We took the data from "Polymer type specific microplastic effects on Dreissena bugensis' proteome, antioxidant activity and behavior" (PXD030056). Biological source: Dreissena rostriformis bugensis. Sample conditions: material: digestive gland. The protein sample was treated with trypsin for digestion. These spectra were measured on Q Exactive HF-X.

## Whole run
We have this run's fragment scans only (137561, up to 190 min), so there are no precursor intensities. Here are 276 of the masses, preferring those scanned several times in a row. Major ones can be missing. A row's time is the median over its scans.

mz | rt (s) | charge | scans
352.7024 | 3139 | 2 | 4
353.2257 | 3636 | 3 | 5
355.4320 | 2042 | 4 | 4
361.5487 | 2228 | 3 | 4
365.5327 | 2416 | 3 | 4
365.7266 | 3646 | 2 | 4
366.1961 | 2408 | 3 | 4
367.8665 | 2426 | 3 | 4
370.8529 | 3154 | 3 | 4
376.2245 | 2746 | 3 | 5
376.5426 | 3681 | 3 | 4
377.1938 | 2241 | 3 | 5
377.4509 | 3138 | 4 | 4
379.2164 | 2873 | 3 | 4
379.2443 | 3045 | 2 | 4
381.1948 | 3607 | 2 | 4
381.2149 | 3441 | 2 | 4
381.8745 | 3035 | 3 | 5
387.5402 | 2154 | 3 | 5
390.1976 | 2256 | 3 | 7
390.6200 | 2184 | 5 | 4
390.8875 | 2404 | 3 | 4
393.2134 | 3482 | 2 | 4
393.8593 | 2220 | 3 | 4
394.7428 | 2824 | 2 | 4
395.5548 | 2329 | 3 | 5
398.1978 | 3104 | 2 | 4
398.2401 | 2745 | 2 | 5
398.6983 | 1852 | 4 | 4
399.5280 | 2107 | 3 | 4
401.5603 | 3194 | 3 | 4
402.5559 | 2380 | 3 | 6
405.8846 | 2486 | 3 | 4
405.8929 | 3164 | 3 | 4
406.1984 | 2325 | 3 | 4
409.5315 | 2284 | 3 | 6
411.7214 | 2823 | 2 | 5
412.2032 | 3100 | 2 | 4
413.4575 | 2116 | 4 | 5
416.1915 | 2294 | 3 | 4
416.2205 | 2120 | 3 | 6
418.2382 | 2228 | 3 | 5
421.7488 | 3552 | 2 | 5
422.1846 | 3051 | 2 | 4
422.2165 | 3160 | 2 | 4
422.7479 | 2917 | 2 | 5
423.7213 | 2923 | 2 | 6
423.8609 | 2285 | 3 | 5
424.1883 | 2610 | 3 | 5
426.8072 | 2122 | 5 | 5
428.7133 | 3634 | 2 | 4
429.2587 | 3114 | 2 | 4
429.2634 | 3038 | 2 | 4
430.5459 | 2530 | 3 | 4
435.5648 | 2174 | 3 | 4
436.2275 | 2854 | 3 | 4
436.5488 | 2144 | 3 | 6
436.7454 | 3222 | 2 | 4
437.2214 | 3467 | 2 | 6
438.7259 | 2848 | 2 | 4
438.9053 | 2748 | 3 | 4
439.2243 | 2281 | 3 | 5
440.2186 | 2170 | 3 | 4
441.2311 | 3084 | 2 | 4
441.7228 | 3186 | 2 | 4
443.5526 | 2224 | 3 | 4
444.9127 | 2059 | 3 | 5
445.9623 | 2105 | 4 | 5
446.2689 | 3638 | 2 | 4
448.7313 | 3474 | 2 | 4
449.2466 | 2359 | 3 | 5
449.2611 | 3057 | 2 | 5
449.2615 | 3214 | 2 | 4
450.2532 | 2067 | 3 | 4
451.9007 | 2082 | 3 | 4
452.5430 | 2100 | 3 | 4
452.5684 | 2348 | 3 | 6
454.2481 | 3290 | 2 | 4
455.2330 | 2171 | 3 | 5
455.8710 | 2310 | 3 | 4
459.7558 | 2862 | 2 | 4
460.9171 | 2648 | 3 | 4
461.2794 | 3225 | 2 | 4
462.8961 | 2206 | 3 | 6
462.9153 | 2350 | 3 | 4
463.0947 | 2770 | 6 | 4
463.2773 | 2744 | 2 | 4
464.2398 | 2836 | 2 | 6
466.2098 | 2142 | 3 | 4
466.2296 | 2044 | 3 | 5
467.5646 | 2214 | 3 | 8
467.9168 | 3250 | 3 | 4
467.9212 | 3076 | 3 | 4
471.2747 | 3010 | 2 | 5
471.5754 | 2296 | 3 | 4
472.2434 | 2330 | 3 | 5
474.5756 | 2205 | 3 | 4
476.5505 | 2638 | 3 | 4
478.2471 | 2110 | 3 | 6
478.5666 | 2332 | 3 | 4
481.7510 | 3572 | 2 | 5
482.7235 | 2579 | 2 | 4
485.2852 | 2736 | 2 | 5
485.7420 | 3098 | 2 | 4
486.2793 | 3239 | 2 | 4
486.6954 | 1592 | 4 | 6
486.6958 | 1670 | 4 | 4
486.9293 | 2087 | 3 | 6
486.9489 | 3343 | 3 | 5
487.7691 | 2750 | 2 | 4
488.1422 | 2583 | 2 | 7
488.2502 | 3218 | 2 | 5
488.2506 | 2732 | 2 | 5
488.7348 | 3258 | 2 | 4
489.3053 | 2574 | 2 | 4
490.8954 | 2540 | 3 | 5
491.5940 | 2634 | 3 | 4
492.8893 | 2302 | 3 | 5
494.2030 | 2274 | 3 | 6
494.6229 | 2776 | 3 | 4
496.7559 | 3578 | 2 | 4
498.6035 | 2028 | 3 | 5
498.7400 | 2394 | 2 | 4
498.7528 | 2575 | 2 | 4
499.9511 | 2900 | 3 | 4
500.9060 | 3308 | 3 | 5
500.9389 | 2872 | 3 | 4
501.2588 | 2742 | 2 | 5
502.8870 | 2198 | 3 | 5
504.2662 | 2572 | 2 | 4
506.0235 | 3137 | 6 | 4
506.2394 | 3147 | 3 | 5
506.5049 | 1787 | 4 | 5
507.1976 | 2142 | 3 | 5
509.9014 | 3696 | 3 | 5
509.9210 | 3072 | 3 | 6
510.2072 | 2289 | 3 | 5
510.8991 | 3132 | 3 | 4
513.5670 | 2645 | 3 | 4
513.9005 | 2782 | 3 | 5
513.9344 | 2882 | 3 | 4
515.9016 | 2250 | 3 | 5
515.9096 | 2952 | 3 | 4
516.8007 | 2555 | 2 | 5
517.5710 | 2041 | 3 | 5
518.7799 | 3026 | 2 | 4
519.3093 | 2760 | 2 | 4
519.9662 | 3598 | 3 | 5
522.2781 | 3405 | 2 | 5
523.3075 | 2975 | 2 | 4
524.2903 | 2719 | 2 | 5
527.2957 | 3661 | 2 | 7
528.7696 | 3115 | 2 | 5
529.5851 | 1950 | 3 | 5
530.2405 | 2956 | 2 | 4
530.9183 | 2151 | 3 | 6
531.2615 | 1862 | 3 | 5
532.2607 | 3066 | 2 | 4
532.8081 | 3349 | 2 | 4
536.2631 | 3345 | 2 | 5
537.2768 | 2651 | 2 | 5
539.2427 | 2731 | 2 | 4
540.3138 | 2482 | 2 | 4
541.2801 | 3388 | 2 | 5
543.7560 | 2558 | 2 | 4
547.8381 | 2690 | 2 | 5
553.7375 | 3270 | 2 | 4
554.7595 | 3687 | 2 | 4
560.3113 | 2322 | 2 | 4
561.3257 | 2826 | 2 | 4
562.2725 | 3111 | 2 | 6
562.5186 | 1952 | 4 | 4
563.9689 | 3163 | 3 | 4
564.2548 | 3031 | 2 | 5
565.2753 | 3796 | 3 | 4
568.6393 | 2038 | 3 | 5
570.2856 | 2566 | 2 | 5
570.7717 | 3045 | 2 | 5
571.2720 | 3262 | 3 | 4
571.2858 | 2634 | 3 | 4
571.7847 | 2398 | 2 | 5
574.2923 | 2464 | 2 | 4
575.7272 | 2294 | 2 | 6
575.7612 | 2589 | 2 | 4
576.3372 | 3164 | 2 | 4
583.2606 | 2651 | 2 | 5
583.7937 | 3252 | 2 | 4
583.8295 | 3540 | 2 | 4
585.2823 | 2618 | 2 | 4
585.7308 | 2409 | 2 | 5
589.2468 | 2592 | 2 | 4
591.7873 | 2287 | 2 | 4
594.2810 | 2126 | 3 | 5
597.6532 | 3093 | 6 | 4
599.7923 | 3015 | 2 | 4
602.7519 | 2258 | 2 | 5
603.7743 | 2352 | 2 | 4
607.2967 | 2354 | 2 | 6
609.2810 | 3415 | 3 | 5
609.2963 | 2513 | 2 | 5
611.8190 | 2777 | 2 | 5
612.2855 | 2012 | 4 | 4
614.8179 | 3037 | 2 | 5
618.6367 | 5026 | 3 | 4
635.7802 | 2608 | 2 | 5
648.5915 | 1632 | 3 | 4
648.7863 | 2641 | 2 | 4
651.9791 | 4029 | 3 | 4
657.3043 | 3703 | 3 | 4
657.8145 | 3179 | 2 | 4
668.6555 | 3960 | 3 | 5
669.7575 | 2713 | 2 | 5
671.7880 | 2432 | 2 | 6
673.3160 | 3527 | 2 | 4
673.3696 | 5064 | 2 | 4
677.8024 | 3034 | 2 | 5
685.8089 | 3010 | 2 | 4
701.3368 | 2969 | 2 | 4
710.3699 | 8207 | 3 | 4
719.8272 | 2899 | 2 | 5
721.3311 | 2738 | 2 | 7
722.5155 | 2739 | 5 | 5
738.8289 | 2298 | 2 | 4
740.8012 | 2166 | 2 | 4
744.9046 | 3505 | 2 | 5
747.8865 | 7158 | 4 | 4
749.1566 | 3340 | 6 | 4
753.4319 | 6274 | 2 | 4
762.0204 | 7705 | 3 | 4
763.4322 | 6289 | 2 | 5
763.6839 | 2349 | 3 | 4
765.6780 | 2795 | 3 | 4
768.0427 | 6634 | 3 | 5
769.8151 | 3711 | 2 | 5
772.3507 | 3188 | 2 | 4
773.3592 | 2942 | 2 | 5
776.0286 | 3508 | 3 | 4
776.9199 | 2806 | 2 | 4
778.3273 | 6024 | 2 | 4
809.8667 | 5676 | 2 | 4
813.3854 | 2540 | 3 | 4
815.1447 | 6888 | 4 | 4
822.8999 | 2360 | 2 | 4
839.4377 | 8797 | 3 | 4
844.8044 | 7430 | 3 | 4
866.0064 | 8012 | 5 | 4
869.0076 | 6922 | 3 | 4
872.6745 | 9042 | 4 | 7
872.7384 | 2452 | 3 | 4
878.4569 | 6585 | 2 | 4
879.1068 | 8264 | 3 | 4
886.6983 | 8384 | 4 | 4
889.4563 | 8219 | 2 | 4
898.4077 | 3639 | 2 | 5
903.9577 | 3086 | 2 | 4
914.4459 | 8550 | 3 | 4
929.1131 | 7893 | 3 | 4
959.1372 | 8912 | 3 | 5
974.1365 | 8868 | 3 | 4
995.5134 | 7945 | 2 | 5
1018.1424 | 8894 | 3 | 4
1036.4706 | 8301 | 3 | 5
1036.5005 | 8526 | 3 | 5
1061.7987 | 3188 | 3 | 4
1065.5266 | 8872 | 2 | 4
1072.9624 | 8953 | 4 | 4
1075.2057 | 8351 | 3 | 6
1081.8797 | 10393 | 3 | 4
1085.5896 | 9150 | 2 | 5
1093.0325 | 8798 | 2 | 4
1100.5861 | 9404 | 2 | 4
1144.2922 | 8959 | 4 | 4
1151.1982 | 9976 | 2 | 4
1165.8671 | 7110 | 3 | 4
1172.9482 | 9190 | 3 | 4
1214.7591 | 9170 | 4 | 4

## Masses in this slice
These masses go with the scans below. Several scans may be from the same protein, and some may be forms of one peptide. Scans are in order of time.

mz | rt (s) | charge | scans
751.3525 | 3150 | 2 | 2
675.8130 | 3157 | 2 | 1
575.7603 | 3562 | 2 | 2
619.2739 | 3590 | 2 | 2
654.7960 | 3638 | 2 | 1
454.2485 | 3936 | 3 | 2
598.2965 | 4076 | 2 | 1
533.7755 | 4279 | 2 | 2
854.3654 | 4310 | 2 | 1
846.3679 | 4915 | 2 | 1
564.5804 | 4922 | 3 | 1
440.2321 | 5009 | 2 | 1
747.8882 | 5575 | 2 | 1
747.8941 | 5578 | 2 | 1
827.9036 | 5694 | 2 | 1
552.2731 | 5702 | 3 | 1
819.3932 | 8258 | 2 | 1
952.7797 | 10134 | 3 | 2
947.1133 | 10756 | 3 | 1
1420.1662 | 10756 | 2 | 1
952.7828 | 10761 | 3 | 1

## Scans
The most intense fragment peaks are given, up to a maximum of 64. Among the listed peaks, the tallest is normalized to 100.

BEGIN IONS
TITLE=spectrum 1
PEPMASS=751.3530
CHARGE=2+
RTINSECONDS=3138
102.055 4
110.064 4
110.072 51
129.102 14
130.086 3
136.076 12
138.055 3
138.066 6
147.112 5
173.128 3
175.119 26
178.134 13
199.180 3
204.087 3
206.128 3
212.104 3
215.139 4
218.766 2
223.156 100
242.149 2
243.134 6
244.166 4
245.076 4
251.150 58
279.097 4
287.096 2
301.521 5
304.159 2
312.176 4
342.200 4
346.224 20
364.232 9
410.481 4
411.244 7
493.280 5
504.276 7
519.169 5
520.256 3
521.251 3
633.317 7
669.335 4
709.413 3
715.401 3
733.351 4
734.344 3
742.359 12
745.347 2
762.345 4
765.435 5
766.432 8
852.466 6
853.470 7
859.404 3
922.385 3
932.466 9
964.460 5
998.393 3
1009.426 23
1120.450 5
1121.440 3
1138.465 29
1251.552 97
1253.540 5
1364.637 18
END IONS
Top hit: none found

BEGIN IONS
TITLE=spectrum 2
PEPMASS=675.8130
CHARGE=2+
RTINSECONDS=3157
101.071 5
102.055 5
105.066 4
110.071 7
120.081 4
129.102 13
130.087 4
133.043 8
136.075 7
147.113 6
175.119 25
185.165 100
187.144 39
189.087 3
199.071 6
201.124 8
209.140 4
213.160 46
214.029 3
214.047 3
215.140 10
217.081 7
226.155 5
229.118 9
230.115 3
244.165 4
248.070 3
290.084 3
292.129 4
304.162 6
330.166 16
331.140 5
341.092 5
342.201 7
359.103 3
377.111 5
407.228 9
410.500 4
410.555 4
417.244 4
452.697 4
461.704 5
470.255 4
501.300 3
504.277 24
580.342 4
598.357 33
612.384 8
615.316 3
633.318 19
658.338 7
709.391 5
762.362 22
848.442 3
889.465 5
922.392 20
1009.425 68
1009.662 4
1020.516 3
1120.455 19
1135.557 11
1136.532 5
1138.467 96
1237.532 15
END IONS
Top hit: IVESC(cam)EESLER
ID confidence: very high, 99%
From: NADP-dependent oxidoreductase domain-containing protein (DPMN_009317, A0A9D4MZU3, Dreissena polymorpha)
Interpreted peaks:
  185.165 a2
  1138.467 y9
  1009.425 y8
  213.160 b2
  175.119 y1
  504.277 y4
  762.362 y6
  922.392 y7
  633.318 y5
  1120.455 y9-18
  330.166 internal-ESL
  1237.532 y10
  229.118 internal-VE
  201.124 internal-SL
  133.043 Imm-C(cam)
  217.081 internal-ES
  342.201 b3
  304.162 y2
  199.071 internal-ES-18
  461.704 y7(2+)
  377.111 internal-ESC(cam)
  102.055 Imm-E
  417.244 y3
  452.697 y7-18(2+)
  359.103 internal-ESC(cam)-18
  615.316 y5-18
  248.070 internal-SC(cam)
  189.087 internal-ES-28

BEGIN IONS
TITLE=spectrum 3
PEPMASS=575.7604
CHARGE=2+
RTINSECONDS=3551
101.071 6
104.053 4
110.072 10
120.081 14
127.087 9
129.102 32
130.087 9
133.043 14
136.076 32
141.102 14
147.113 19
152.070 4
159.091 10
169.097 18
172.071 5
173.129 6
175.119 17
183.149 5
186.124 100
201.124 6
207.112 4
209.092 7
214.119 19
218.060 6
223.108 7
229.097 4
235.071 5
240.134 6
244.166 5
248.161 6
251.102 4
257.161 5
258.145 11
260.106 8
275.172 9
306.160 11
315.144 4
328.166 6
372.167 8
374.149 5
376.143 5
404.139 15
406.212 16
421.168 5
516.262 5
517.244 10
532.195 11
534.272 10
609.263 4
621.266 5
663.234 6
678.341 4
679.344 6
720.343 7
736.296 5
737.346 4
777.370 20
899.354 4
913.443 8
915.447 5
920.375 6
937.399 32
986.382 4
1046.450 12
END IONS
Top hit: NVC(cam)GWQMQK
ID confidence: very high, 99%
From: NADP-dependent oxidoreductase domain-containing protein (DPMN_009317, A0A9D4MZU3, Dreissena polymorpha)
Interpreted peaks:
  186.124 a2
  937.399 y7
  129.102 y1-18
  777.370 y6
  147.113 y1
  214.119 b2
  406.212 y3
  404.139 internal-C(cam)GW
  133.043 Imm-C(cam)
  258.145 y2-17
  532.195 internal-C(cam)GWQ
  534.272 y4
  517.244 y4-17
  159.091 Imm-W
  130.087 y1-17
  275.172 y2
  372.167 internal-GWQ
  260.106 internal-VC(cam)
  720.343 y5
  101.071 Imm-Q
  218.060 internal-C(cam)G
  920.375 y7-17
  516.262 y4-18
  374.149 b3
  257.161 y2-18
  104.053 Imm-M
  315.144 internal-WQ

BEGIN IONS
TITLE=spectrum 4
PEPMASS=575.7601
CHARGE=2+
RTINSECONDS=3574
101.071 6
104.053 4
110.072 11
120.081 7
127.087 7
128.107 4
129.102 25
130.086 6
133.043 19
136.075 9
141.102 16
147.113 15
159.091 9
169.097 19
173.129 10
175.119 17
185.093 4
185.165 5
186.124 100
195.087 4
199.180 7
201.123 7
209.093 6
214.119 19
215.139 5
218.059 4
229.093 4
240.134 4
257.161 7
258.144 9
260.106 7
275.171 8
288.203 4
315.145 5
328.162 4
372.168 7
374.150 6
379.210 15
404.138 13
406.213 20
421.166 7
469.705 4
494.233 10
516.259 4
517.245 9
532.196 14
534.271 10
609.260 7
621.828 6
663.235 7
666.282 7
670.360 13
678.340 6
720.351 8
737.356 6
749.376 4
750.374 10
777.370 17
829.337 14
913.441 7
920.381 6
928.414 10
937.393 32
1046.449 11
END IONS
The same precursor as scan 3 and at about the same time. Shared peaks include that scan's b3, y1, y2, y3, y4, y5, y6 and y7.
Top hit: NVC(cam)GWQMQK
ID confidence: very high, 99%
From: NADP-dependent oxidoreductase domain-containing protein (DPMN_009317, A0A9D4MZU3, Dreissena polymorpha)
Interpreted peaks:
  186.124 a2
  937.393 y7
  129.102 y1-18
  406.213 y3
  133.043 Imm-C(cam)
  214.119 b2
  777.370 y6
  147.113 y1
  532.196 internal-C(cam)GWQ
  404.138 internal-C(cam)GW
  534.271 y4
  258.144 y2-17
  517.245 y4-17
  159.091 Imm-W
  275.171 y2
  720.351 y5
  372.168 internal-GWQ
  260.106 internal-VC(cam)
  257.161 y2-18
  130.086 y1-17
  920.381 y7-17
  374.150 b3
  101.071 Imm-Q
  315.145 internal-WQ
  218.059 internal-C(cam)G
  516.259 y4-18
  104.053 Imm-M

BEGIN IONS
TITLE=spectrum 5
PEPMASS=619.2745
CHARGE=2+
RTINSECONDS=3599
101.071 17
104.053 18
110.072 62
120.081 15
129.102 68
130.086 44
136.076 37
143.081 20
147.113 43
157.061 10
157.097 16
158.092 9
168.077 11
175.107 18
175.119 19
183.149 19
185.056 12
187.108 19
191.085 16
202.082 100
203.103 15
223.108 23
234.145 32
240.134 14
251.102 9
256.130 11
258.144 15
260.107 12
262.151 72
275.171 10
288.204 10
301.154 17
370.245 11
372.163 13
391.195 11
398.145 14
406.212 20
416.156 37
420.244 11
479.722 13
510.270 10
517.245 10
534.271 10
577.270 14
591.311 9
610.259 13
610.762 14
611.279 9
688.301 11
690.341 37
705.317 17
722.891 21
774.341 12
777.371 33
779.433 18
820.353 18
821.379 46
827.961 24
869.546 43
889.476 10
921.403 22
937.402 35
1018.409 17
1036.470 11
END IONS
Against scan 3, the neutral mass is about 87.03 Da heavier. The peaks in common include that scan's y1, y2, y3, y4, y6 and y7. Shifted by that mass: that scan's b2 to 301.154 (b3 here).
Top hit: SNVC(cam)GWQMQK
ID confidence: very high, 99%
From: NADP-dependent oxidoreductase domain-containing protein (DPMN_009317, A0A9D4MZU3, Dreissena polymorpha)
Interpreted peaks:
  202.082 b2
  129.102 y1-18
  130.086 y1-17
  147.113 y1
  937.402 y7
  777.371 y6
  406.212 y3
  104.053 Imm-M
  101.071 Imm-Q
  301.154 b3
  258.144 y2-17
  610.762 precursor-17(2+)
  372.163 internal-GWQ
  185.056 b2-17
  1036.470 y8
  534.271 y4
  517.245 y4-17
  275.171 y2

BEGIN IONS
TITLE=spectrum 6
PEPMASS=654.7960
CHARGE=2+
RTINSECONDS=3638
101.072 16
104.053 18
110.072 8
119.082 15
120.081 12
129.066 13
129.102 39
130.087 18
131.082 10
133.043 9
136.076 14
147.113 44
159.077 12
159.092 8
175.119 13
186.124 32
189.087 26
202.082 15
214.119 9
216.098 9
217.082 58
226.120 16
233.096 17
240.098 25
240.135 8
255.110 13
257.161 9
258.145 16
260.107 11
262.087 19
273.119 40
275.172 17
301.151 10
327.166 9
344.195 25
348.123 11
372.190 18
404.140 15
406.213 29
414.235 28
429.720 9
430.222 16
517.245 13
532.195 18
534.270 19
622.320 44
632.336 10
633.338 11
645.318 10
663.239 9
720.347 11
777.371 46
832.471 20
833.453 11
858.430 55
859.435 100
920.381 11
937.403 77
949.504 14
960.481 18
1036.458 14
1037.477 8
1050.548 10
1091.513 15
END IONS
Against scan 5, the neutral mass is about 71.04 Da heavier. Recurring here: scan 5's y1, y2, y3, y4, y6 and y7. Moved by the same mass: that scan's b2 to 273.119 (b3 here), b3 to 372.190 (b4 here).
Top hit: ASNVC(cam)GWQMQK
ID confidence: very high, 99%
From: NADP-dependent oxidoreductase domain-containing protein (DPMN_009317, A0A9D4MZU3, Dreissena polymorpha)
Interpreted peaks:
  937.403 y7
  777.371 y6
  147.113 y1
  273.119 b3
  129.102 y1-18
  406.213 y3
  344.195 a4
  534.270 y4
  372.190 b4
  130.087 y1-17
  532.195 internal-C(cam)GWQ
  104.053 Imm-M
  275.172 y2
  101.072 Imm-Q
  258.145 y2-17
  404.140 internal-C(cam)GW
  255.110 b3-18
  517.245 y4-17
  159.077 b2
  920.381 y7-17
  720.347 y5
  131.082 a2
  301.151 internal-SNV
  133.043 Imm-C(cam)
  257.161 y2-18
  159.092 Imm-W

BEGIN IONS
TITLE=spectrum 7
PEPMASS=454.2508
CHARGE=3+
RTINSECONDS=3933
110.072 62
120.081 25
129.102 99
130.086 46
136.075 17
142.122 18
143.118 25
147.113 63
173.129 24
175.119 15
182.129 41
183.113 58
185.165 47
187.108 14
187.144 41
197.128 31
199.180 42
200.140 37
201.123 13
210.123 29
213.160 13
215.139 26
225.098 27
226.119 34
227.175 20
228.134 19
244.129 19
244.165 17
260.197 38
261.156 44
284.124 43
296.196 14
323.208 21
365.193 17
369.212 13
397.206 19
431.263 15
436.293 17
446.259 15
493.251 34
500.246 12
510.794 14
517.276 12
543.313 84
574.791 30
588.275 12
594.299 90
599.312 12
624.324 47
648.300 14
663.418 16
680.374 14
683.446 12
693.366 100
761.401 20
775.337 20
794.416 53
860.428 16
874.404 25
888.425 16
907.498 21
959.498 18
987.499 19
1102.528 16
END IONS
Top hit: IVDRIDSMGLNK
ID confidence: high, 90%
From: NADP-dependent oxidoreductase domain-containing protein (DPMN_009317, A0A9D4MZU3, Dreissena polymorpha)
Interpreted peaks:
  129.102 y1-18
  147.113 y1
  185.165 a2
  624.324 y11(2+)
  130.086 y1-17
  261.156 y2
  574.791 y10(2+)
  244.129 y2-17
  987.499 b9
  959.498 a9
  431.263 y4
  213.160 b2
  517.276 y9(2+)
  500.246 internal-DRID

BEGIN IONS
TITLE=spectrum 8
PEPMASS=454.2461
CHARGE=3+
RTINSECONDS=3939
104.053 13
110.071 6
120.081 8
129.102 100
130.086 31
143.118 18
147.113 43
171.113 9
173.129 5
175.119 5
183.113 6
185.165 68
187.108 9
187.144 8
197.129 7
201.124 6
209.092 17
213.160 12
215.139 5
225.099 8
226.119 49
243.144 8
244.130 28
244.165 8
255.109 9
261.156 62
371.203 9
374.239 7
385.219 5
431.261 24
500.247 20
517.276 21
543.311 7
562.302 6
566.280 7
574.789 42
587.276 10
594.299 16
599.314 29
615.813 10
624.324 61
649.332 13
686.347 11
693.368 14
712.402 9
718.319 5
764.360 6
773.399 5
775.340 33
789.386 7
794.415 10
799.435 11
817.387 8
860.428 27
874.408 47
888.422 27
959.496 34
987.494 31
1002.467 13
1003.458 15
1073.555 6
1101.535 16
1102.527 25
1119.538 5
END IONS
Same precursor as scan 7 and at about the same time. The peaks in common include scan 7's b2, b9, y1, y2, y4, y9(2+), y10(2+) and y11(2+).
Top hit: IVDRIDSMGLNK
ID confidence: very high, 99%
From: NADP-dependent oxidoreductase domain-containing protein (DPMN_009317, A0A9D4MZU3, Dreissena polymorpha)
Interpreted peaks:
  129.102 y1-18
  185.165 a2
  261.156 y2
  624.324 y11(2+)
  147.113 y1
  574.789 y10(2+)
  959.496 a9
  130.086 y1-17
  987.494 b9
  244.130 y2-17
  431.261 y4
  517.276 y9(2+)
  500.247 internal-DRID
  143.118 internal-GL-28
  104.053 Imm-M
  649.332 y6
  213.160 b2
  799.435 b7
  615.813 y11-17(2+)
  371.203 internal-VDR
  171.113 internal-GL
  712.402 b6
  243.144 y2-18
  566.280 y10-17(2+)
  374.239 y3
  764.360 y7
  562.302 y5
  385.219 internal-DRI

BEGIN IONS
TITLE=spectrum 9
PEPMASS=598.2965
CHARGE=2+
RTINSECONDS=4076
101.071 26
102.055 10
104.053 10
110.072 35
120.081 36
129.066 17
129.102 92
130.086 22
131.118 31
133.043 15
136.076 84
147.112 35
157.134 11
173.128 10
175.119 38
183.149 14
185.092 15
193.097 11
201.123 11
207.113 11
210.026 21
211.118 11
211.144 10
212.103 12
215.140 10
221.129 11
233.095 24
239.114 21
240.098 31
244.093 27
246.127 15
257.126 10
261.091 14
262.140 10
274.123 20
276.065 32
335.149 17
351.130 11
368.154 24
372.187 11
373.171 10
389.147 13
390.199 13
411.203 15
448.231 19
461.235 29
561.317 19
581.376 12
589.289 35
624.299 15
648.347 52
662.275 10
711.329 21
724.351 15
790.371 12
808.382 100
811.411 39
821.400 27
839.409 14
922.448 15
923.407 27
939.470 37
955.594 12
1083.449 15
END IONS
Top hit: QQQYSLLC(cam)R
ID confidence: very high, 99%
From: NADP-dependent oxidoreductase domain-containing protein (DPMN_009317, A0A9D4MZU3, Dreissena polymorpha)
Interpreted peaks:
  136.076 Imm-Y
  648.347 y5
  811.411 y6
  175.119 y1
  939.470 y7
  589.289 precursor-18(2+)
  240.098 b2-17
  461.235 y7-18(2+)
  101.071 a1
  368.154 b3-17
  239.114 b2-18
  448.231 y3
  561.317 y4
  335.149 y2
  133.043 Imm-C(cam)
  922.448 y7-17
  257.126 b2

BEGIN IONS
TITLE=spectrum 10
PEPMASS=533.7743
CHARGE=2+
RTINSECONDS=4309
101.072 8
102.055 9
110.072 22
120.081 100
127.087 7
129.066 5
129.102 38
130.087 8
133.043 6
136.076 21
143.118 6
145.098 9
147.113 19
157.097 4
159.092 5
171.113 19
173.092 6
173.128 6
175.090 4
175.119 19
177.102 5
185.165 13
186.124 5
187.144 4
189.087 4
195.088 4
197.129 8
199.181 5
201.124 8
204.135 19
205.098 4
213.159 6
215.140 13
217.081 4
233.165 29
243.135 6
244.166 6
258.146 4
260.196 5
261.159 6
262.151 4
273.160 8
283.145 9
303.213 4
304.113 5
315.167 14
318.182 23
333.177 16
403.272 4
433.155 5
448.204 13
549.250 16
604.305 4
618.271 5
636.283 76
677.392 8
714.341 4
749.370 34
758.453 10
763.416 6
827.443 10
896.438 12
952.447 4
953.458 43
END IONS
Top hit: IGFISTDEGK
ID confidence: very high, 99%
From: NADP-dependent oxidoreductase domain-containing protein (DPMN_009317, A0A9D4MZU3, Dreissena polymorpha)
Interpreted peaks:
  120.081 Imm-F
  636.283 y6
  953.458 y9
  129.102 y1-18
  749.370 y7
  233.165 internal-FI-28
  318.182 b3
  171.113 b2
  147.113 y1
  204.135 y2
  333.177 y3
  549.250 y5
  315.167 y3-18
  448.204 y4
  896.438 y8
  102.055 Imm-E
  130.087 y1-17
  201.124 internal-IS
  143.118 a2
  261.159 internal-FI
  173.128 internal-IS-28
  186.124 y2-18
  177.102 internal-GF-28
  433.155 internal-STDE
  618.271 y6-18
  304.113 internal-STD
  205.098 internal-GF
  217.081 internal-TD
  189.087 internal-ST

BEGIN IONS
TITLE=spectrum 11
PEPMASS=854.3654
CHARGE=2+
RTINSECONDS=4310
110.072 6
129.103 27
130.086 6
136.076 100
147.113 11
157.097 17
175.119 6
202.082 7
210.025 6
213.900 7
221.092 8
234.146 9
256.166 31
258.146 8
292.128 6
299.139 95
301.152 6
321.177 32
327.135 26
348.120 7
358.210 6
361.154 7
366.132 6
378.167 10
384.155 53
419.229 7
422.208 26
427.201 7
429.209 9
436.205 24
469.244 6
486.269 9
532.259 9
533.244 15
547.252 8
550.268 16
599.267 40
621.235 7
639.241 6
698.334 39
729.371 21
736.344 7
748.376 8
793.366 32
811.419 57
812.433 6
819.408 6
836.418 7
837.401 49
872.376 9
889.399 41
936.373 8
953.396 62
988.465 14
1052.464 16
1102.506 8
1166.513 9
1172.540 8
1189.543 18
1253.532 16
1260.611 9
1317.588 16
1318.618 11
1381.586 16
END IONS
Top hit: YYGASNVC(cam)GWQM(ox)QK
ID confidence: very high, 99%
From: NADP-dependent oxidoreductase domain-containing protein (DPMN_009317, A0A9D4MZU3, Dreissena polymorpha)
Interpreted peaks:
  136.076 Imm-Y
  299.139 a2
  953.396 y7
  384.155 b3
  889.399 y7-64
  793.366 y6
  129.103 y1-18
  327.135 b2
  422.208 y3
  729.371 y6-64
  1189.543 y10-64
  550.268 y4
  1381.586 y12
  1052.464 y8
  1253.532 y10
  533.244 y4-17
  988.465 y8-64
  147.113 y1
  1166.513 y9
  486.269 y4-64
  221.092 internal-YG
  258.146 y2-17
  1102.506 y9-64
  936.373 y7-17
  736.344 y5
  202.082 internal-SN
  639.241 b6-17
  358.210 y3-64
  301.152 internal-SNV
  130.086 y1-17
  292.128 internal-YGA

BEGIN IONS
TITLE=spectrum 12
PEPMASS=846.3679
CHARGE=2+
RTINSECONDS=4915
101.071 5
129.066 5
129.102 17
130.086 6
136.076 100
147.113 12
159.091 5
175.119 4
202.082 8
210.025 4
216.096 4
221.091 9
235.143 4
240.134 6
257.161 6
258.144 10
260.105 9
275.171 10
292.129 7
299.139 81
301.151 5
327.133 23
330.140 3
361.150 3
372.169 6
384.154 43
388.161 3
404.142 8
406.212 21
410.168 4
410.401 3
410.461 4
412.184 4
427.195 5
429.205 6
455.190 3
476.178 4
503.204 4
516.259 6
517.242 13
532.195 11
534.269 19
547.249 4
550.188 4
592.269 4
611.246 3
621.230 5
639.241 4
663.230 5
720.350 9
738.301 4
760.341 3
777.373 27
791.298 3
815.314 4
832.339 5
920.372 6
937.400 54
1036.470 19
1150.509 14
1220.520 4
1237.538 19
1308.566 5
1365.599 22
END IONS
Relative to scan 11, this peptide measures about 16.00 Da lighter. Recurring here: scan 11's b2, b3 and y1. Moved by the same mass: that scan's y3 to 406.212, y4 to 534.269, y5 to 720.350, y6 to 777.373, y7 to 937.400.
Top hit: YYGASNVC(cam)GWQMQK
ID confidence: very high, 99%
From: NADP-dependent oxidoreductase domain-containing protein (DPMN_009317, A0A9D4MZU3, Dreissena polymorpha)
Interpreted peaks:
  136.076 Imm-Y
  299.139 a2
  937.400 y7
  384.154 b3
  777.373 y6
  327.133 b2
  1365.599 y12
  406.212 y3
  1237.538 y10
  1036.470 y8
  534.269 y4
  129.102 y1-18
  1150.509 y9
  517.242 y4-17
  147.113 y1
  532.195 internal-C(cam)GWQ
  275.171 y2
  258.144 y2-17
  260.105 internal-VC(cam)
  720.350 y5
  221.091 internal-YG
  202.082 internal-SN
  292.129 internal-YGA
  920.372 y7-17
  257.161 y2-18
  130.086 y1-17
  516.259 y4-18
  372.169 internal-GWQ
  1308.566 y11
  101.071 Imm-Q
  301.151 internal-SNV
  159.091 Imm-W
  427.195 a4
  129.066 internal-GA
  1220.520 y10-17
  216.096 internal-GAS
  503.204 internal-VC(cam)GW
  738.301 b7-17
  639.241 b6-17
  455.190 b4
  388.161 internal-QMQ
  760.341 y6-17
  330.140 internal-GASN

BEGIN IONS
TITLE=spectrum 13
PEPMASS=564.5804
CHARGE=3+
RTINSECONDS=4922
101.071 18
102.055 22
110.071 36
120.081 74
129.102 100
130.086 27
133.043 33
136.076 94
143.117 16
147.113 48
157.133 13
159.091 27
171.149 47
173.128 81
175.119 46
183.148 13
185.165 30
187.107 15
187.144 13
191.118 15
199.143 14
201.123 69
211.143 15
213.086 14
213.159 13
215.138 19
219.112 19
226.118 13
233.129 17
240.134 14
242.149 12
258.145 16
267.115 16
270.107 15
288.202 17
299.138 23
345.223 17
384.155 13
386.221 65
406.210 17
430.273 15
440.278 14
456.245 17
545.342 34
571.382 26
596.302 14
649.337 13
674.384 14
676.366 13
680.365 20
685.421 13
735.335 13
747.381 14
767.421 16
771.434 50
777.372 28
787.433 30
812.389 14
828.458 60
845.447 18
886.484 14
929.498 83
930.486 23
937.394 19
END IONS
Same neutral mass as scan 12, in a different charge state and at about the same time. Recurring here: scan 12's b3, y1, y3, y6 and y7.
Top hit: YYGASNVC(cam)GWQMQK
ID confidence: high, 90%
From: NADP-dependent oxidoreductase domain-containing protein (DPMN_009317, A0A9D4MZU3, Dreissena polymorpha)
Interpreted peaks:
  129.102 y1-18
  136.076 Imm-Y
  147.113 y1
  133.043 Imm-C(cam)
  777.372 y6
  130.086 y1-17
  159.091 Imm-W
  299.138 a2
  937.394 y7
  101.071 Imm-Q
  406.210 y3
  258.145 y2-17
  384.155 b3

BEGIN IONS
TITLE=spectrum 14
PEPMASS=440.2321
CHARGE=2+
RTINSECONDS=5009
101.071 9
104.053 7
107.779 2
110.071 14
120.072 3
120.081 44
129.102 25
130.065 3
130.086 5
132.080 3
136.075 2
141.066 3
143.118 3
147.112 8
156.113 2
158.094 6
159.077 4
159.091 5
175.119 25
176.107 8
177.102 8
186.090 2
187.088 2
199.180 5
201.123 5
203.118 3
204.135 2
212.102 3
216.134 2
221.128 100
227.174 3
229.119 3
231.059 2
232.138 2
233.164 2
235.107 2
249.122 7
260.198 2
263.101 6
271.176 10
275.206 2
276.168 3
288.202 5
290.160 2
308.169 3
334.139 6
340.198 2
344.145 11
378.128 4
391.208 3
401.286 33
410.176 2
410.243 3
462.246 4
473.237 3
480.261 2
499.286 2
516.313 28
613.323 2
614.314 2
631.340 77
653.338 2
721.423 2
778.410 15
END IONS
Top hit: TFDDLIR
ID confidence: very high, 99%
From: NADP-dependent oxidoreductase domain-containing protein (DPMN_009317, A0A9D4MZU3, Dreissena polymorpha)
Interpreted peaks:
  221.128 a2
  631.340 y5
  120.081 Imm-F
  401.286 y3
  516.313 y4
  175.119 y1
  778.410 y6
  344.145 internal-DDL
  271.176 y2-17
  249.122 b2
  158.094 y1-17
  263.101 internal-FD
  288.202 y2
  199.180 internal-LI-28
  201.123 internal-DL-28
  378.128 internal-FDD
  227.174 internal-LI
  229.119 internal-DL
  499.286 y4-17
  235.107 internal-FD-28
  614.314 y5-17
  613.323 y5-18
  231.059 internal-DD

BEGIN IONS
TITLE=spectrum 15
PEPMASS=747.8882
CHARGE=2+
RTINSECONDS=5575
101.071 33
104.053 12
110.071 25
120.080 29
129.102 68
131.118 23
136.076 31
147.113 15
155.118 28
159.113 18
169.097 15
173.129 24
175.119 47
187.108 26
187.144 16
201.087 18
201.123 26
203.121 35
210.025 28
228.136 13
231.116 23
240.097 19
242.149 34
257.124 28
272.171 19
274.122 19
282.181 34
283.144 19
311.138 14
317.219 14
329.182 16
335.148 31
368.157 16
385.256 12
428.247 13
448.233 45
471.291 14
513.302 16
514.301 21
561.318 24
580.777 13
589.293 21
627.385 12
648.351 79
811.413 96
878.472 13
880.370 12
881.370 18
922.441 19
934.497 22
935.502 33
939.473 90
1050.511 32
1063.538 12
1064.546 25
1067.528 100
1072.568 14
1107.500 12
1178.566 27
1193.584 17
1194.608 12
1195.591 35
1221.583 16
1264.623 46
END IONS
Relative to scan 9, the neutral mass is about 299.18 Da heavier. Recurring here: scan 9's y1, y2, y3, y4, y5, y6 and y7.
Top hit: VSLQQQYSLLC(cam)R
ID confidence: very high, 99%
From: NADP-dependent oxidoreductase domain-containing protein (DPMN_009317, A0A9D4MZU3, Dreissena polymorpha)
Interpreted peaks:
  1067.528 y8
  811.413 y6
  939.473 y7
  648.351 y5
  175.119 y1
  448.233 y3
  1195.591 y9
  282.181 b3-18
  242.149 internal-LQ
  101.071 Imm-Q
  1050.511 y8-17
  136.076 Imm-Y
  335.148 y2
  257.124 internal-QQ
  1178.566 y9-17
  201.123 internal-SL
  187.108 b2
  561.318 y4
  173.129 internal-SL-28
  589.293 y9-18(2+)
  922.441 y7-17
  274.122 internal-LC(cam)
  159.113 a2
  329.182 internal-SLQ
  169.097 b2-18
  428.247 b4

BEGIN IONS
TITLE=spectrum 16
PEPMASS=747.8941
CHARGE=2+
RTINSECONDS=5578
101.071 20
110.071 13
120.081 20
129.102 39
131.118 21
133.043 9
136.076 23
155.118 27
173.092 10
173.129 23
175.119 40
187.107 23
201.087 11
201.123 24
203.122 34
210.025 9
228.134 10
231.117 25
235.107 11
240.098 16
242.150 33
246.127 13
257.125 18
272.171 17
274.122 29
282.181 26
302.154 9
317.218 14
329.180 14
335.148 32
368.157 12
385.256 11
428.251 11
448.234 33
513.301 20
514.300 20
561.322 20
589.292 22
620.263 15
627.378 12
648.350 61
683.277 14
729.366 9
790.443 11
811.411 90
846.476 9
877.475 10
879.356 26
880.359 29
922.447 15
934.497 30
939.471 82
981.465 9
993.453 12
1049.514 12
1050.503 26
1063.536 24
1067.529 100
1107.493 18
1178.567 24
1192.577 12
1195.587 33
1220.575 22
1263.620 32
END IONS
The same precursor as scan 15 and at about the same time. The peaks in common include that scan's y2, y3, y4, y5, y6, y7, y8 and y9.
Top hit: VSLQQQYSLLC(cam)R
ID confidence: very high, 99%
From: NADP-dependent oxidoreductase domain-containing protein (DPMN_009317, A0A9D4MZU3, Dreissena polymorpha)
Interpreted peaks:
  1067.529 y8
  811.411 y6
  939.471 y7
  648.350 y5
  175.119 y1
  448.234 y3
  1195.587 y9
  242.150 internal-LQ
  335.148 y2
  274.122 internal-LC(cam)
  1050.503 y8-17
  282.181 b3-18
  201.123 internal-SL
  1178.567 y9-17
  136.076 Imm-Y
  173.129 internal-SL-28
  187.107 b2
  589.292 y9-18(2+)
  101.071 Imm-Q
  561.322 y4
  257.125 internal-QQ
  922.447 y7-17
  329.180 internal-SLQ
  246.127 internal-LC(cam)-28
  1049.514 y8-18
  428.251 b4
  133.043 Imm-C(cam)

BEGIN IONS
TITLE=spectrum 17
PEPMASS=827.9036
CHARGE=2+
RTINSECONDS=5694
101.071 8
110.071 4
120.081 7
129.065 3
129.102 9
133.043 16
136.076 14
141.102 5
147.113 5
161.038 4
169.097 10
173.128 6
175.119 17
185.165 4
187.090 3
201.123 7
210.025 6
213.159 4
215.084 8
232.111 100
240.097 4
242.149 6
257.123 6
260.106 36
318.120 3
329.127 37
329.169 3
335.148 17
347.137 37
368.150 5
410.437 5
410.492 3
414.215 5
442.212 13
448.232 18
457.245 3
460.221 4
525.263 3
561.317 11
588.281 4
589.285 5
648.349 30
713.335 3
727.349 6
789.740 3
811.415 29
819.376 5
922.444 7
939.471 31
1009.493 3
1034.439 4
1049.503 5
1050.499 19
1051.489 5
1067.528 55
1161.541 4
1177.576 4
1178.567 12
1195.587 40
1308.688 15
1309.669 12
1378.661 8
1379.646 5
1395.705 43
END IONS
Relative to scan 16, the neutral mass is about 160.02 Da heavier. The peaks in common include scan 16's y2, y3, y4, y5, y6, y7, y8 and y9. Shifted by that mass: scan 16's b4 to 588.281 (b5 here).
Top hit: C(cam)VSLQQQYSLLC(cam)R
ID confidence: very high, 99%
From: NADP-dependent oxidoreductase domain-containing protein (DPMN_009317, A0A9D4MZU3, Dreissena polymorpha)
Interpreted peaks:
  232.111 a2
  1067.528 y8
  1395.705 y11
  1195.587 y9
  329.127 b3-18
  347.137 b3
  260.106 b2
  939.471 y7
  648.349 y5
  811.415 y6
  1050.499 y8-17
  448.232 y3
  175.119 y1
  335.148 y2
  133.043 a1
  136.076 Imm-Y
  442.212 b4-18
  1178.567 y9-17
  561.317 y4
  101.071 Imm-Q
  201.123 internal-SL
  922.444 y7-17
  173.128 internal-SL-28
  257.123 internal-QQ
  242.149 internal-LQ
  589.285 y9-18(2+)
  460.221 b4
  588.281 b5
  1177.576 y9-18
  318.120 y2-17
  525.263 y8-18(2+)

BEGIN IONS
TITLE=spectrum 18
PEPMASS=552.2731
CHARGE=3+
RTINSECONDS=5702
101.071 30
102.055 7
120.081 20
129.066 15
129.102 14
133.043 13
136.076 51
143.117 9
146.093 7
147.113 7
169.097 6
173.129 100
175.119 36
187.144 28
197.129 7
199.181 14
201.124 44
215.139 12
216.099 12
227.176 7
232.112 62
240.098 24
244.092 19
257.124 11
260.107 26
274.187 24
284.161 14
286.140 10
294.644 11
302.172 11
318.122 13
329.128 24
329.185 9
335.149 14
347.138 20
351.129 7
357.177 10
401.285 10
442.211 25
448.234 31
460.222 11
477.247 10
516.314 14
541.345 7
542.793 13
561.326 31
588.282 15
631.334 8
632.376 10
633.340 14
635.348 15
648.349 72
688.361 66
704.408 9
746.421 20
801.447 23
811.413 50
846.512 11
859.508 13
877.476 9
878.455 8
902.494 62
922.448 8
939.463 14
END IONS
The same neutral mass as scan 17, at another charge and at about the same time. The peaks in common include scan 17's b3, b4, b5, y1, y2, y3, y5 and y6.
Top hit: C(cam)VSLQQQYSLLC(cam)R
ID confidence: very high, 99%
From: NADP-dependent oxidoreductase domain-containing protein (DPMN_009317, A0A9D4MZU3, Dreissena polymorpha)
Interpreted peaks:
  648.349 y5
  232.112 a2
  136.076 Imm-Y
  811.413 y6
  175.119 y1
  448.234 y3
  101.071 Imm-Q
  260.107 b2
  442.211 b4-18
  329.128 b3-18
  347.138 b3
  588.282 b5
  335.149 y2
  133.043 a1
  318.122 y2-17
  460.222 b4
  922.448 y7-17

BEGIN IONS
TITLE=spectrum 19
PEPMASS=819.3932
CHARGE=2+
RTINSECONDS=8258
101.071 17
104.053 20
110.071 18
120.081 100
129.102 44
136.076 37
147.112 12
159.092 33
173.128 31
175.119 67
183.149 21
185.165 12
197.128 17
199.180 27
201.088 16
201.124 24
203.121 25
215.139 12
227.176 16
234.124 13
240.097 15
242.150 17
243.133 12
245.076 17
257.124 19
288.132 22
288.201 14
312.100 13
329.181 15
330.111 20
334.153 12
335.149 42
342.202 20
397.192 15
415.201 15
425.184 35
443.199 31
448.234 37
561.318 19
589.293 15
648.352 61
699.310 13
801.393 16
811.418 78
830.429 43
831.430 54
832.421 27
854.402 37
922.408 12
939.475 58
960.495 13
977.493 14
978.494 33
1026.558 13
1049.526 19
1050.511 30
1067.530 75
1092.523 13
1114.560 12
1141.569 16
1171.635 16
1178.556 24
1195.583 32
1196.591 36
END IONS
Against scan 17, the neutral mass is about 17.02 Da lighter. The peaks in common include that scan's y2, y3, y4, y5, y6, y7, y8 and y9. Shifted by that mass: that scan's b3 to 330.111, b4 to 443.199.
Top hit: C(pyrocam)VSLQQQYSLLC(cam)R
ID confidence: moderate, 70%
Could also be: none of these [very low, 30%]
From: NADP-dependent oxidoreductase domain-containing protein (DPMN_009317, A0A9D4MZU3, Dreissena polymorpha), if the peptide is right
Interpreted peaks:
  811.418 y6
  1067.530 y8
  175.119 y1
  648.352 y5
  939.475 y7
  335.149 y2
  448.234 y3
  136.076 Imm-Y
  1196.591 y9 iso1
  425.184 b4-18
  1195.583 y9
  173.128 internal-SL-28
  443.199 b4
  1050.511 y8-17
  199.180 internal-LL-28
  1178.556 y9-17
  201.124 internal-SL
  330.111 b3
  257.124 internal-QQ
  561.318 y4
  1049.526 y8-18
  101.071 Imm-Q
  242.150 internal-LQ
  227.176 internal-LL
  329.181 internal-SLQ
  415.201 a4
  589.293 y9-18(2+)
  312.100 b3-18
  699.310 b6

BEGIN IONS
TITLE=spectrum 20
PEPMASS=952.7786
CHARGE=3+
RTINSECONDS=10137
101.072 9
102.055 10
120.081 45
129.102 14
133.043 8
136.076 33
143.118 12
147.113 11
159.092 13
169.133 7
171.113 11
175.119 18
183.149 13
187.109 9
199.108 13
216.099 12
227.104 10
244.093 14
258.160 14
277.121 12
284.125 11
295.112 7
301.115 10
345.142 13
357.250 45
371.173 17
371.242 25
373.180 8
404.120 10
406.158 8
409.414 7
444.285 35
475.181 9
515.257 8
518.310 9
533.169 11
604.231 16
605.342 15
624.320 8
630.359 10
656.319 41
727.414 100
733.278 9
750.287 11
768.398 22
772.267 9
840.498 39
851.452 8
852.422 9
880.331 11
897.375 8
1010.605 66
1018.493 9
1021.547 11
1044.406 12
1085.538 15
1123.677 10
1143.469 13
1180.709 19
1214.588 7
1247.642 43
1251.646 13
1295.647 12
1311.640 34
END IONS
Top hit: QSEFEEFM(ox)VC(cam)ENEGIGILPWSPLK via the M+1 peak
ID confidence: high, 85%
Could also be: QSEFEEFM(ox)VC(cam)EN(deam)EGIGILPWSPLK [very low, 15%]
The extra dalton could be deamidation or an isotope peak.
From: NADP-dependent oxidoreductase domain-containing protein (DPMN_009317, A0A9D4MZU3, Dreissena polymorpha)
Interpreted peaks, assuming the first:
  727.414 y6
  1010.605 y9
  357.250 y3
  120.081 Imm-F
  840.498 y7
  444.285 y4
  1180.709 y11
  371.173 internal-PWS
  604.231 b5-17
  129.102 y1-18
  244.093 internal-EN
  159.092 Imm-W
  345.142 b3
  1143.469 b9
  1044.406 b8
  216.099 b2
  143.118 internal-GI-28
  277.121 internal-EF
  147.113 y1
  750.287 b6
  880.331 b7-17
  533.169 internal-C(cam)ENE
  171.113 internal-GI
  630.359 y5
  102.055 Imm-E
  1123.677 y10
  301.115 internal-NEG
  475.181 b4-17
  101.072 a1
  133.043 Imm-C(cam)
  406.158 internal-EFE
  295.112 internal-FM(ox)

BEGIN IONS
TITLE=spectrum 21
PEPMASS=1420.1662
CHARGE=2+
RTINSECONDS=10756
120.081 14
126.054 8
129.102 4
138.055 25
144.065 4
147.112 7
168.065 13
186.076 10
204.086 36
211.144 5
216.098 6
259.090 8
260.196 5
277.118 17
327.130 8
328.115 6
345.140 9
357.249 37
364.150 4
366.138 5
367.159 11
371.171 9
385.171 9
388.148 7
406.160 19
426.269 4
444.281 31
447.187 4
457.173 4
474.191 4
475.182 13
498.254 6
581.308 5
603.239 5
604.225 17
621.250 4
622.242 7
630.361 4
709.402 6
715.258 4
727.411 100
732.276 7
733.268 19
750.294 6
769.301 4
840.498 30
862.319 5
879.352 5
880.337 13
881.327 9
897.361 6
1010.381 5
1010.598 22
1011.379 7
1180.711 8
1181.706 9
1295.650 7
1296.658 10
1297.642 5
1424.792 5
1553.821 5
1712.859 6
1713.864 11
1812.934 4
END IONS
Top hit: QSEFEEFMVC(cam)ENEGIGILPWSPLK
ID confidence: very high, 99%
From: NADP-dependent oxidoreductase domain-containing protein (DPMN_009317, A0A9D4MZU3, Dreissena polymorpha)
Interpreted peaks:
  727.411 y6
  357.249 y3
  444.281 y4
  840.498 y7
  1010.598 y9
  733.268 b6-17
  406.160 internal-EFE
  277.118 internal-EF
  604.225 b5-17
  120.081 Imm-F
  475.182 b4-17
  880.337 b7-17
  1713.864 y15 iso1
  1181.706 y11 iso1
  371.171 internal-PWS
  345.140 b3
  259.090 internal-EE
  1180.711 y11
  327.130 b3-18
  147.112 y1
  732.276 b6-18
  388.148 internal-EFE-18
  1011.379 b8-17
  216.098 b2
  328.115 b3-17
  897.361 b7
  1712.859 y15
  750.294 b6
  709.402 y6-18
  603.239 b5-18
  581.308 internal-PWSPL
  879.352 b7-18
  260.196 y2
  1010.381 b8-18
  211.144 internal-LP
  474.191 b4-18
  364.150 internal-SEF
  426.269 y4-18
  630.361 y5
  129.102 y1-18
  621.250 b5

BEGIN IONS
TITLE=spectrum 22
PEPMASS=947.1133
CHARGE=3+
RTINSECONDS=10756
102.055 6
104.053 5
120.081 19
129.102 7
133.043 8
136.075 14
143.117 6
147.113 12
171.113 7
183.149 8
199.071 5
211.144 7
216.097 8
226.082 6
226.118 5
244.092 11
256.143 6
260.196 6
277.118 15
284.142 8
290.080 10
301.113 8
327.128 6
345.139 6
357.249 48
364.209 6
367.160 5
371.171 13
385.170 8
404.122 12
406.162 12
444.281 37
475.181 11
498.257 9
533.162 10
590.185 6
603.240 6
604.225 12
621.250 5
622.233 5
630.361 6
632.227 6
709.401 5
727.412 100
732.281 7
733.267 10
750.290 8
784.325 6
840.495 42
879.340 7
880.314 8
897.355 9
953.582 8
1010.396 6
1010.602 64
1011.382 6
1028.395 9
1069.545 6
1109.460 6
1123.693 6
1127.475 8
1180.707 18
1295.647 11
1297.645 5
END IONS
Same neutral mass as scan 21, in a different charge state and at about the same time. Recurring here: that scan's y2, y3, y4, y5, y6, y7, y9 and y11.
Top hit: QSEFEEFMVC(cam)ENEGIGILPWSPLK
ID confidence: very high, 99%
From: NADP-dependent oxidoreductase domain-containing protein (DPMN_009317, A0A9D4MZU3, Dreissena polymorpha)
Interpreted peaks:
  727.412 y6
  1010.602 y9
  357.249 y3
  840.495 y7
  444.281 y4
  120.081 Imm-F
  1180.707 y11
  277.118 internal-EF
  371.171 internal-PWS
  406.162 internal-EFE
  147.113 y1
  404.122 internal-C(cam)EN
  604.225 b5-17
  244.092 internal-EN
  475.181 b4-17
  290.080 internal-C(cam)E
  733.267 b6-17
  533.162 internal-C(cam)ENE
  897.355 b7
  1028.395 b8
  133.043 Imm-C(cam)
  953.582 y8
  750.290 b6
  183.149 internal-LP-28
  1127.475 b9
  301.113 internal-NEG
  216.097 b2
  129.102 y1-18
  732.281 b6-18
  211.144 internal-LP
  171.113 internal-GI
  603.240 b5-18
  364.209 y6(2+)
  226.082 internal-EN-18
  1011.382 b8-17
  1123.693 y10
  102.055 Imm-E
  327.128 b3-18
  260.196 y2
  630.361 y5
  1109.460 b9-18
  143.117 internal-GI-28
  1010.396 b8-18
  345.139 b3
  199.071 b2-17
  709.401 y6-18
  621.250 b5
  104.053 Imm-M

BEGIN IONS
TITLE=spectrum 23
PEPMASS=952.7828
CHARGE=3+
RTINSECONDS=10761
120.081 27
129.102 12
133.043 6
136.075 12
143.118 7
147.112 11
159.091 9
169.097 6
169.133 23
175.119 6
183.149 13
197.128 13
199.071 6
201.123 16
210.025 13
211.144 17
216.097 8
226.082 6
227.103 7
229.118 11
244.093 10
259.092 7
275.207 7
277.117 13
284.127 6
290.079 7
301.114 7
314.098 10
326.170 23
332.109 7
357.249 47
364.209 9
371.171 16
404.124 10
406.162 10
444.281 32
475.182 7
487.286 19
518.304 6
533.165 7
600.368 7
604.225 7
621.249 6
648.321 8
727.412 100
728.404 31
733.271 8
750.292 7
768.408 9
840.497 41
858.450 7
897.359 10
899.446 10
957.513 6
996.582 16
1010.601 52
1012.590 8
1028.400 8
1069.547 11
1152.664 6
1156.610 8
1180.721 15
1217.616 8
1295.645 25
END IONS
Top hit: QSEFEEFM(ox)VC(cam)ENEGIGILPWSPLK via the M+1 peak
ID confidence: high, 90%
From: NADP-dependent oxidoreductase domain-containing protein (DPMN_009317, A0A9D4MZU3, Dreissena polymorpha)
Interpreted peaks:
  727.412 y6
  1010.601 y9
  357.249 y3
  840.497 y7
  444.281 y4
  120.081 Imm-F
  211.144 internal-LP
  371.171 internal-PWS
  183.149 internal-LP-28
  277.117 internal-EF
  129.102 y1-18
  147.112 y1
  406.162 internal-EFE
  404.124 internal-C(cam)EN
  897.359 b7
  244.093 internal-EN
  364.209 y6(2+)
  768.408 y14-17(2+)
  159.091 Imm-W
  216.097 b2
  733.271 b6-17
  604.225 b5-17
  290.079 internal-C(cam)E
  533.165 internal-C(cam)ENE
  475.182 b4-17
  301.114 internal-NEG
  750.292 b6
  259.092 internal-EE
  226.082 internal-EN-18
  199.071 b2-17
  133.043 Imm-C(cam)
  621.249 b5

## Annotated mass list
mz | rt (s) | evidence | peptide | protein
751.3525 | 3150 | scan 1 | unknown | -
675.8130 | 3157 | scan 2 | IVESC(cam)EESLER | NADP-dependent oxidoreductase domain-containing protein (A0A9D4MZU3)
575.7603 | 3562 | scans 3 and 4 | NVC(cam)GWQMQK | NADP-dependent oxidoreductase domain-containing protein (A0A9D4MZU3)
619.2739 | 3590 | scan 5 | SNVC(cam)GWQMQK | NADP-dependent oxidoreductase domain-containing protein (A0A9D4MZU3)
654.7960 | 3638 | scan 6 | ASNVC(cam)GWQMQK | NADP-dependent oxidoreductase domain-containing protein (A0A9D4MZU3)
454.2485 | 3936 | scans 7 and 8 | IVDRIDSMGLNK | NADP-dependent oxidoreductase domain-containing protein (A0A9D4MZU3)
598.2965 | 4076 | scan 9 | QQQYSLLC(cam)R | NADP-dependent oxidoreductase domain-containing protein (A0A9D4MZU3)
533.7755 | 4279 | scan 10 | IGFISTDEGK | NADP-dependent oxidoreductase domain-containing protein (A0A9D4MZU3)
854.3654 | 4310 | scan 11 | YYGASNVC(cam)GWQM(ox)QK | NADP-dependent oxidoreductase domain-containing protein (A0A9D4MZU3)
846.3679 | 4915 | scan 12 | YYGASNVC(cam)GWQMQK | NADP-dependent oxidoreductase domain-containing protein (A0A9D4MZU3)
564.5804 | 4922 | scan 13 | YYGASNVC(cam)GWQMQK | NADP-dependent oxidoreductase domain-containing protein (A0A9D4MZU3)
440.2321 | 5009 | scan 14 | TFDDLIR | NADP-dependent oxidoreductase domain-containing protein (A0A9D4MZU3)
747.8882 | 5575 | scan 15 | VSLQQQYSLLC(cam)R | NADP-dependent oxidoreductase domain-containing protein (A0A9D4MZU3)
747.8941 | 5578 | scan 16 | VSLQQQYSLLC(cam)R | NADP-dependent oxidoreductase domain-containing protein (A0A9D4MZU3)
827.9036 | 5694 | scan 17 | C(cam)VSLQQQYSLLC(cam)R | NADP-dependent oxidoreductase domain-containing protein (A0A9D4MZU3)
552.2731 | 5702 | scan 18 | C(cam)VSLQQQYSLLC(cam)R | NADP-dependent oxidoreductase domain-containing protein (A0A9D4MZU3)
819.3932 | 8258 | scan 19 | C(pyrocam)VSLQQQYSLLC(cam)R (uncertain) | NADP-dependent oxidoreductase domain-containing protein (A0A9D4MZU3), if the peptide is right
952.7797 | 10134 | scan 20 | QSEFEEFM(ox)VC(cam)ENEGIGILPWSPLK via the M+1 peak | NADP-dependent oxidoreductase domain-containing protein (A0A9D4MZU3)
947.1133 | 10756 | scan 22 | QSEFEEFMVC(cam)ENEGIGILPWSPLK | NADP-dependent oxidoreductase domain-containing protein (A0A9D4MZU3)
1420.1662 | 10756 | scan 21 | QSEFEEFMVC(cam)ENEGIGILPWSPLK | NADP-dependent oxidoreductase domain-containing protein (A0A9D4MZU3)
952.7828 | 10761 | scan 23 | QSEFEEFM(ox)VC(cam)ENEGIGILPWSPLK via the M+1 peak | NADP-dependent oxidoreductase domain-containing protein (A0A9D4MZU3)

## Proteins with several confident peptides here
- Scans 2, 3, 4, 5, 6, 7, 8, 9, 10, 11, 12, 13, 14, 15, 16, 17, 18, 20, 21, 22 and 23: 12 peptides of NADP-dependent oxidoreductase domain-containing protein (DPMN_009317, A0A9D4MZU3, Dreissena polymorpha). These scans cover residues 107-117, 143-149, 155-217 and 238-247 of its 362 residues. Scan 19 may belong here too.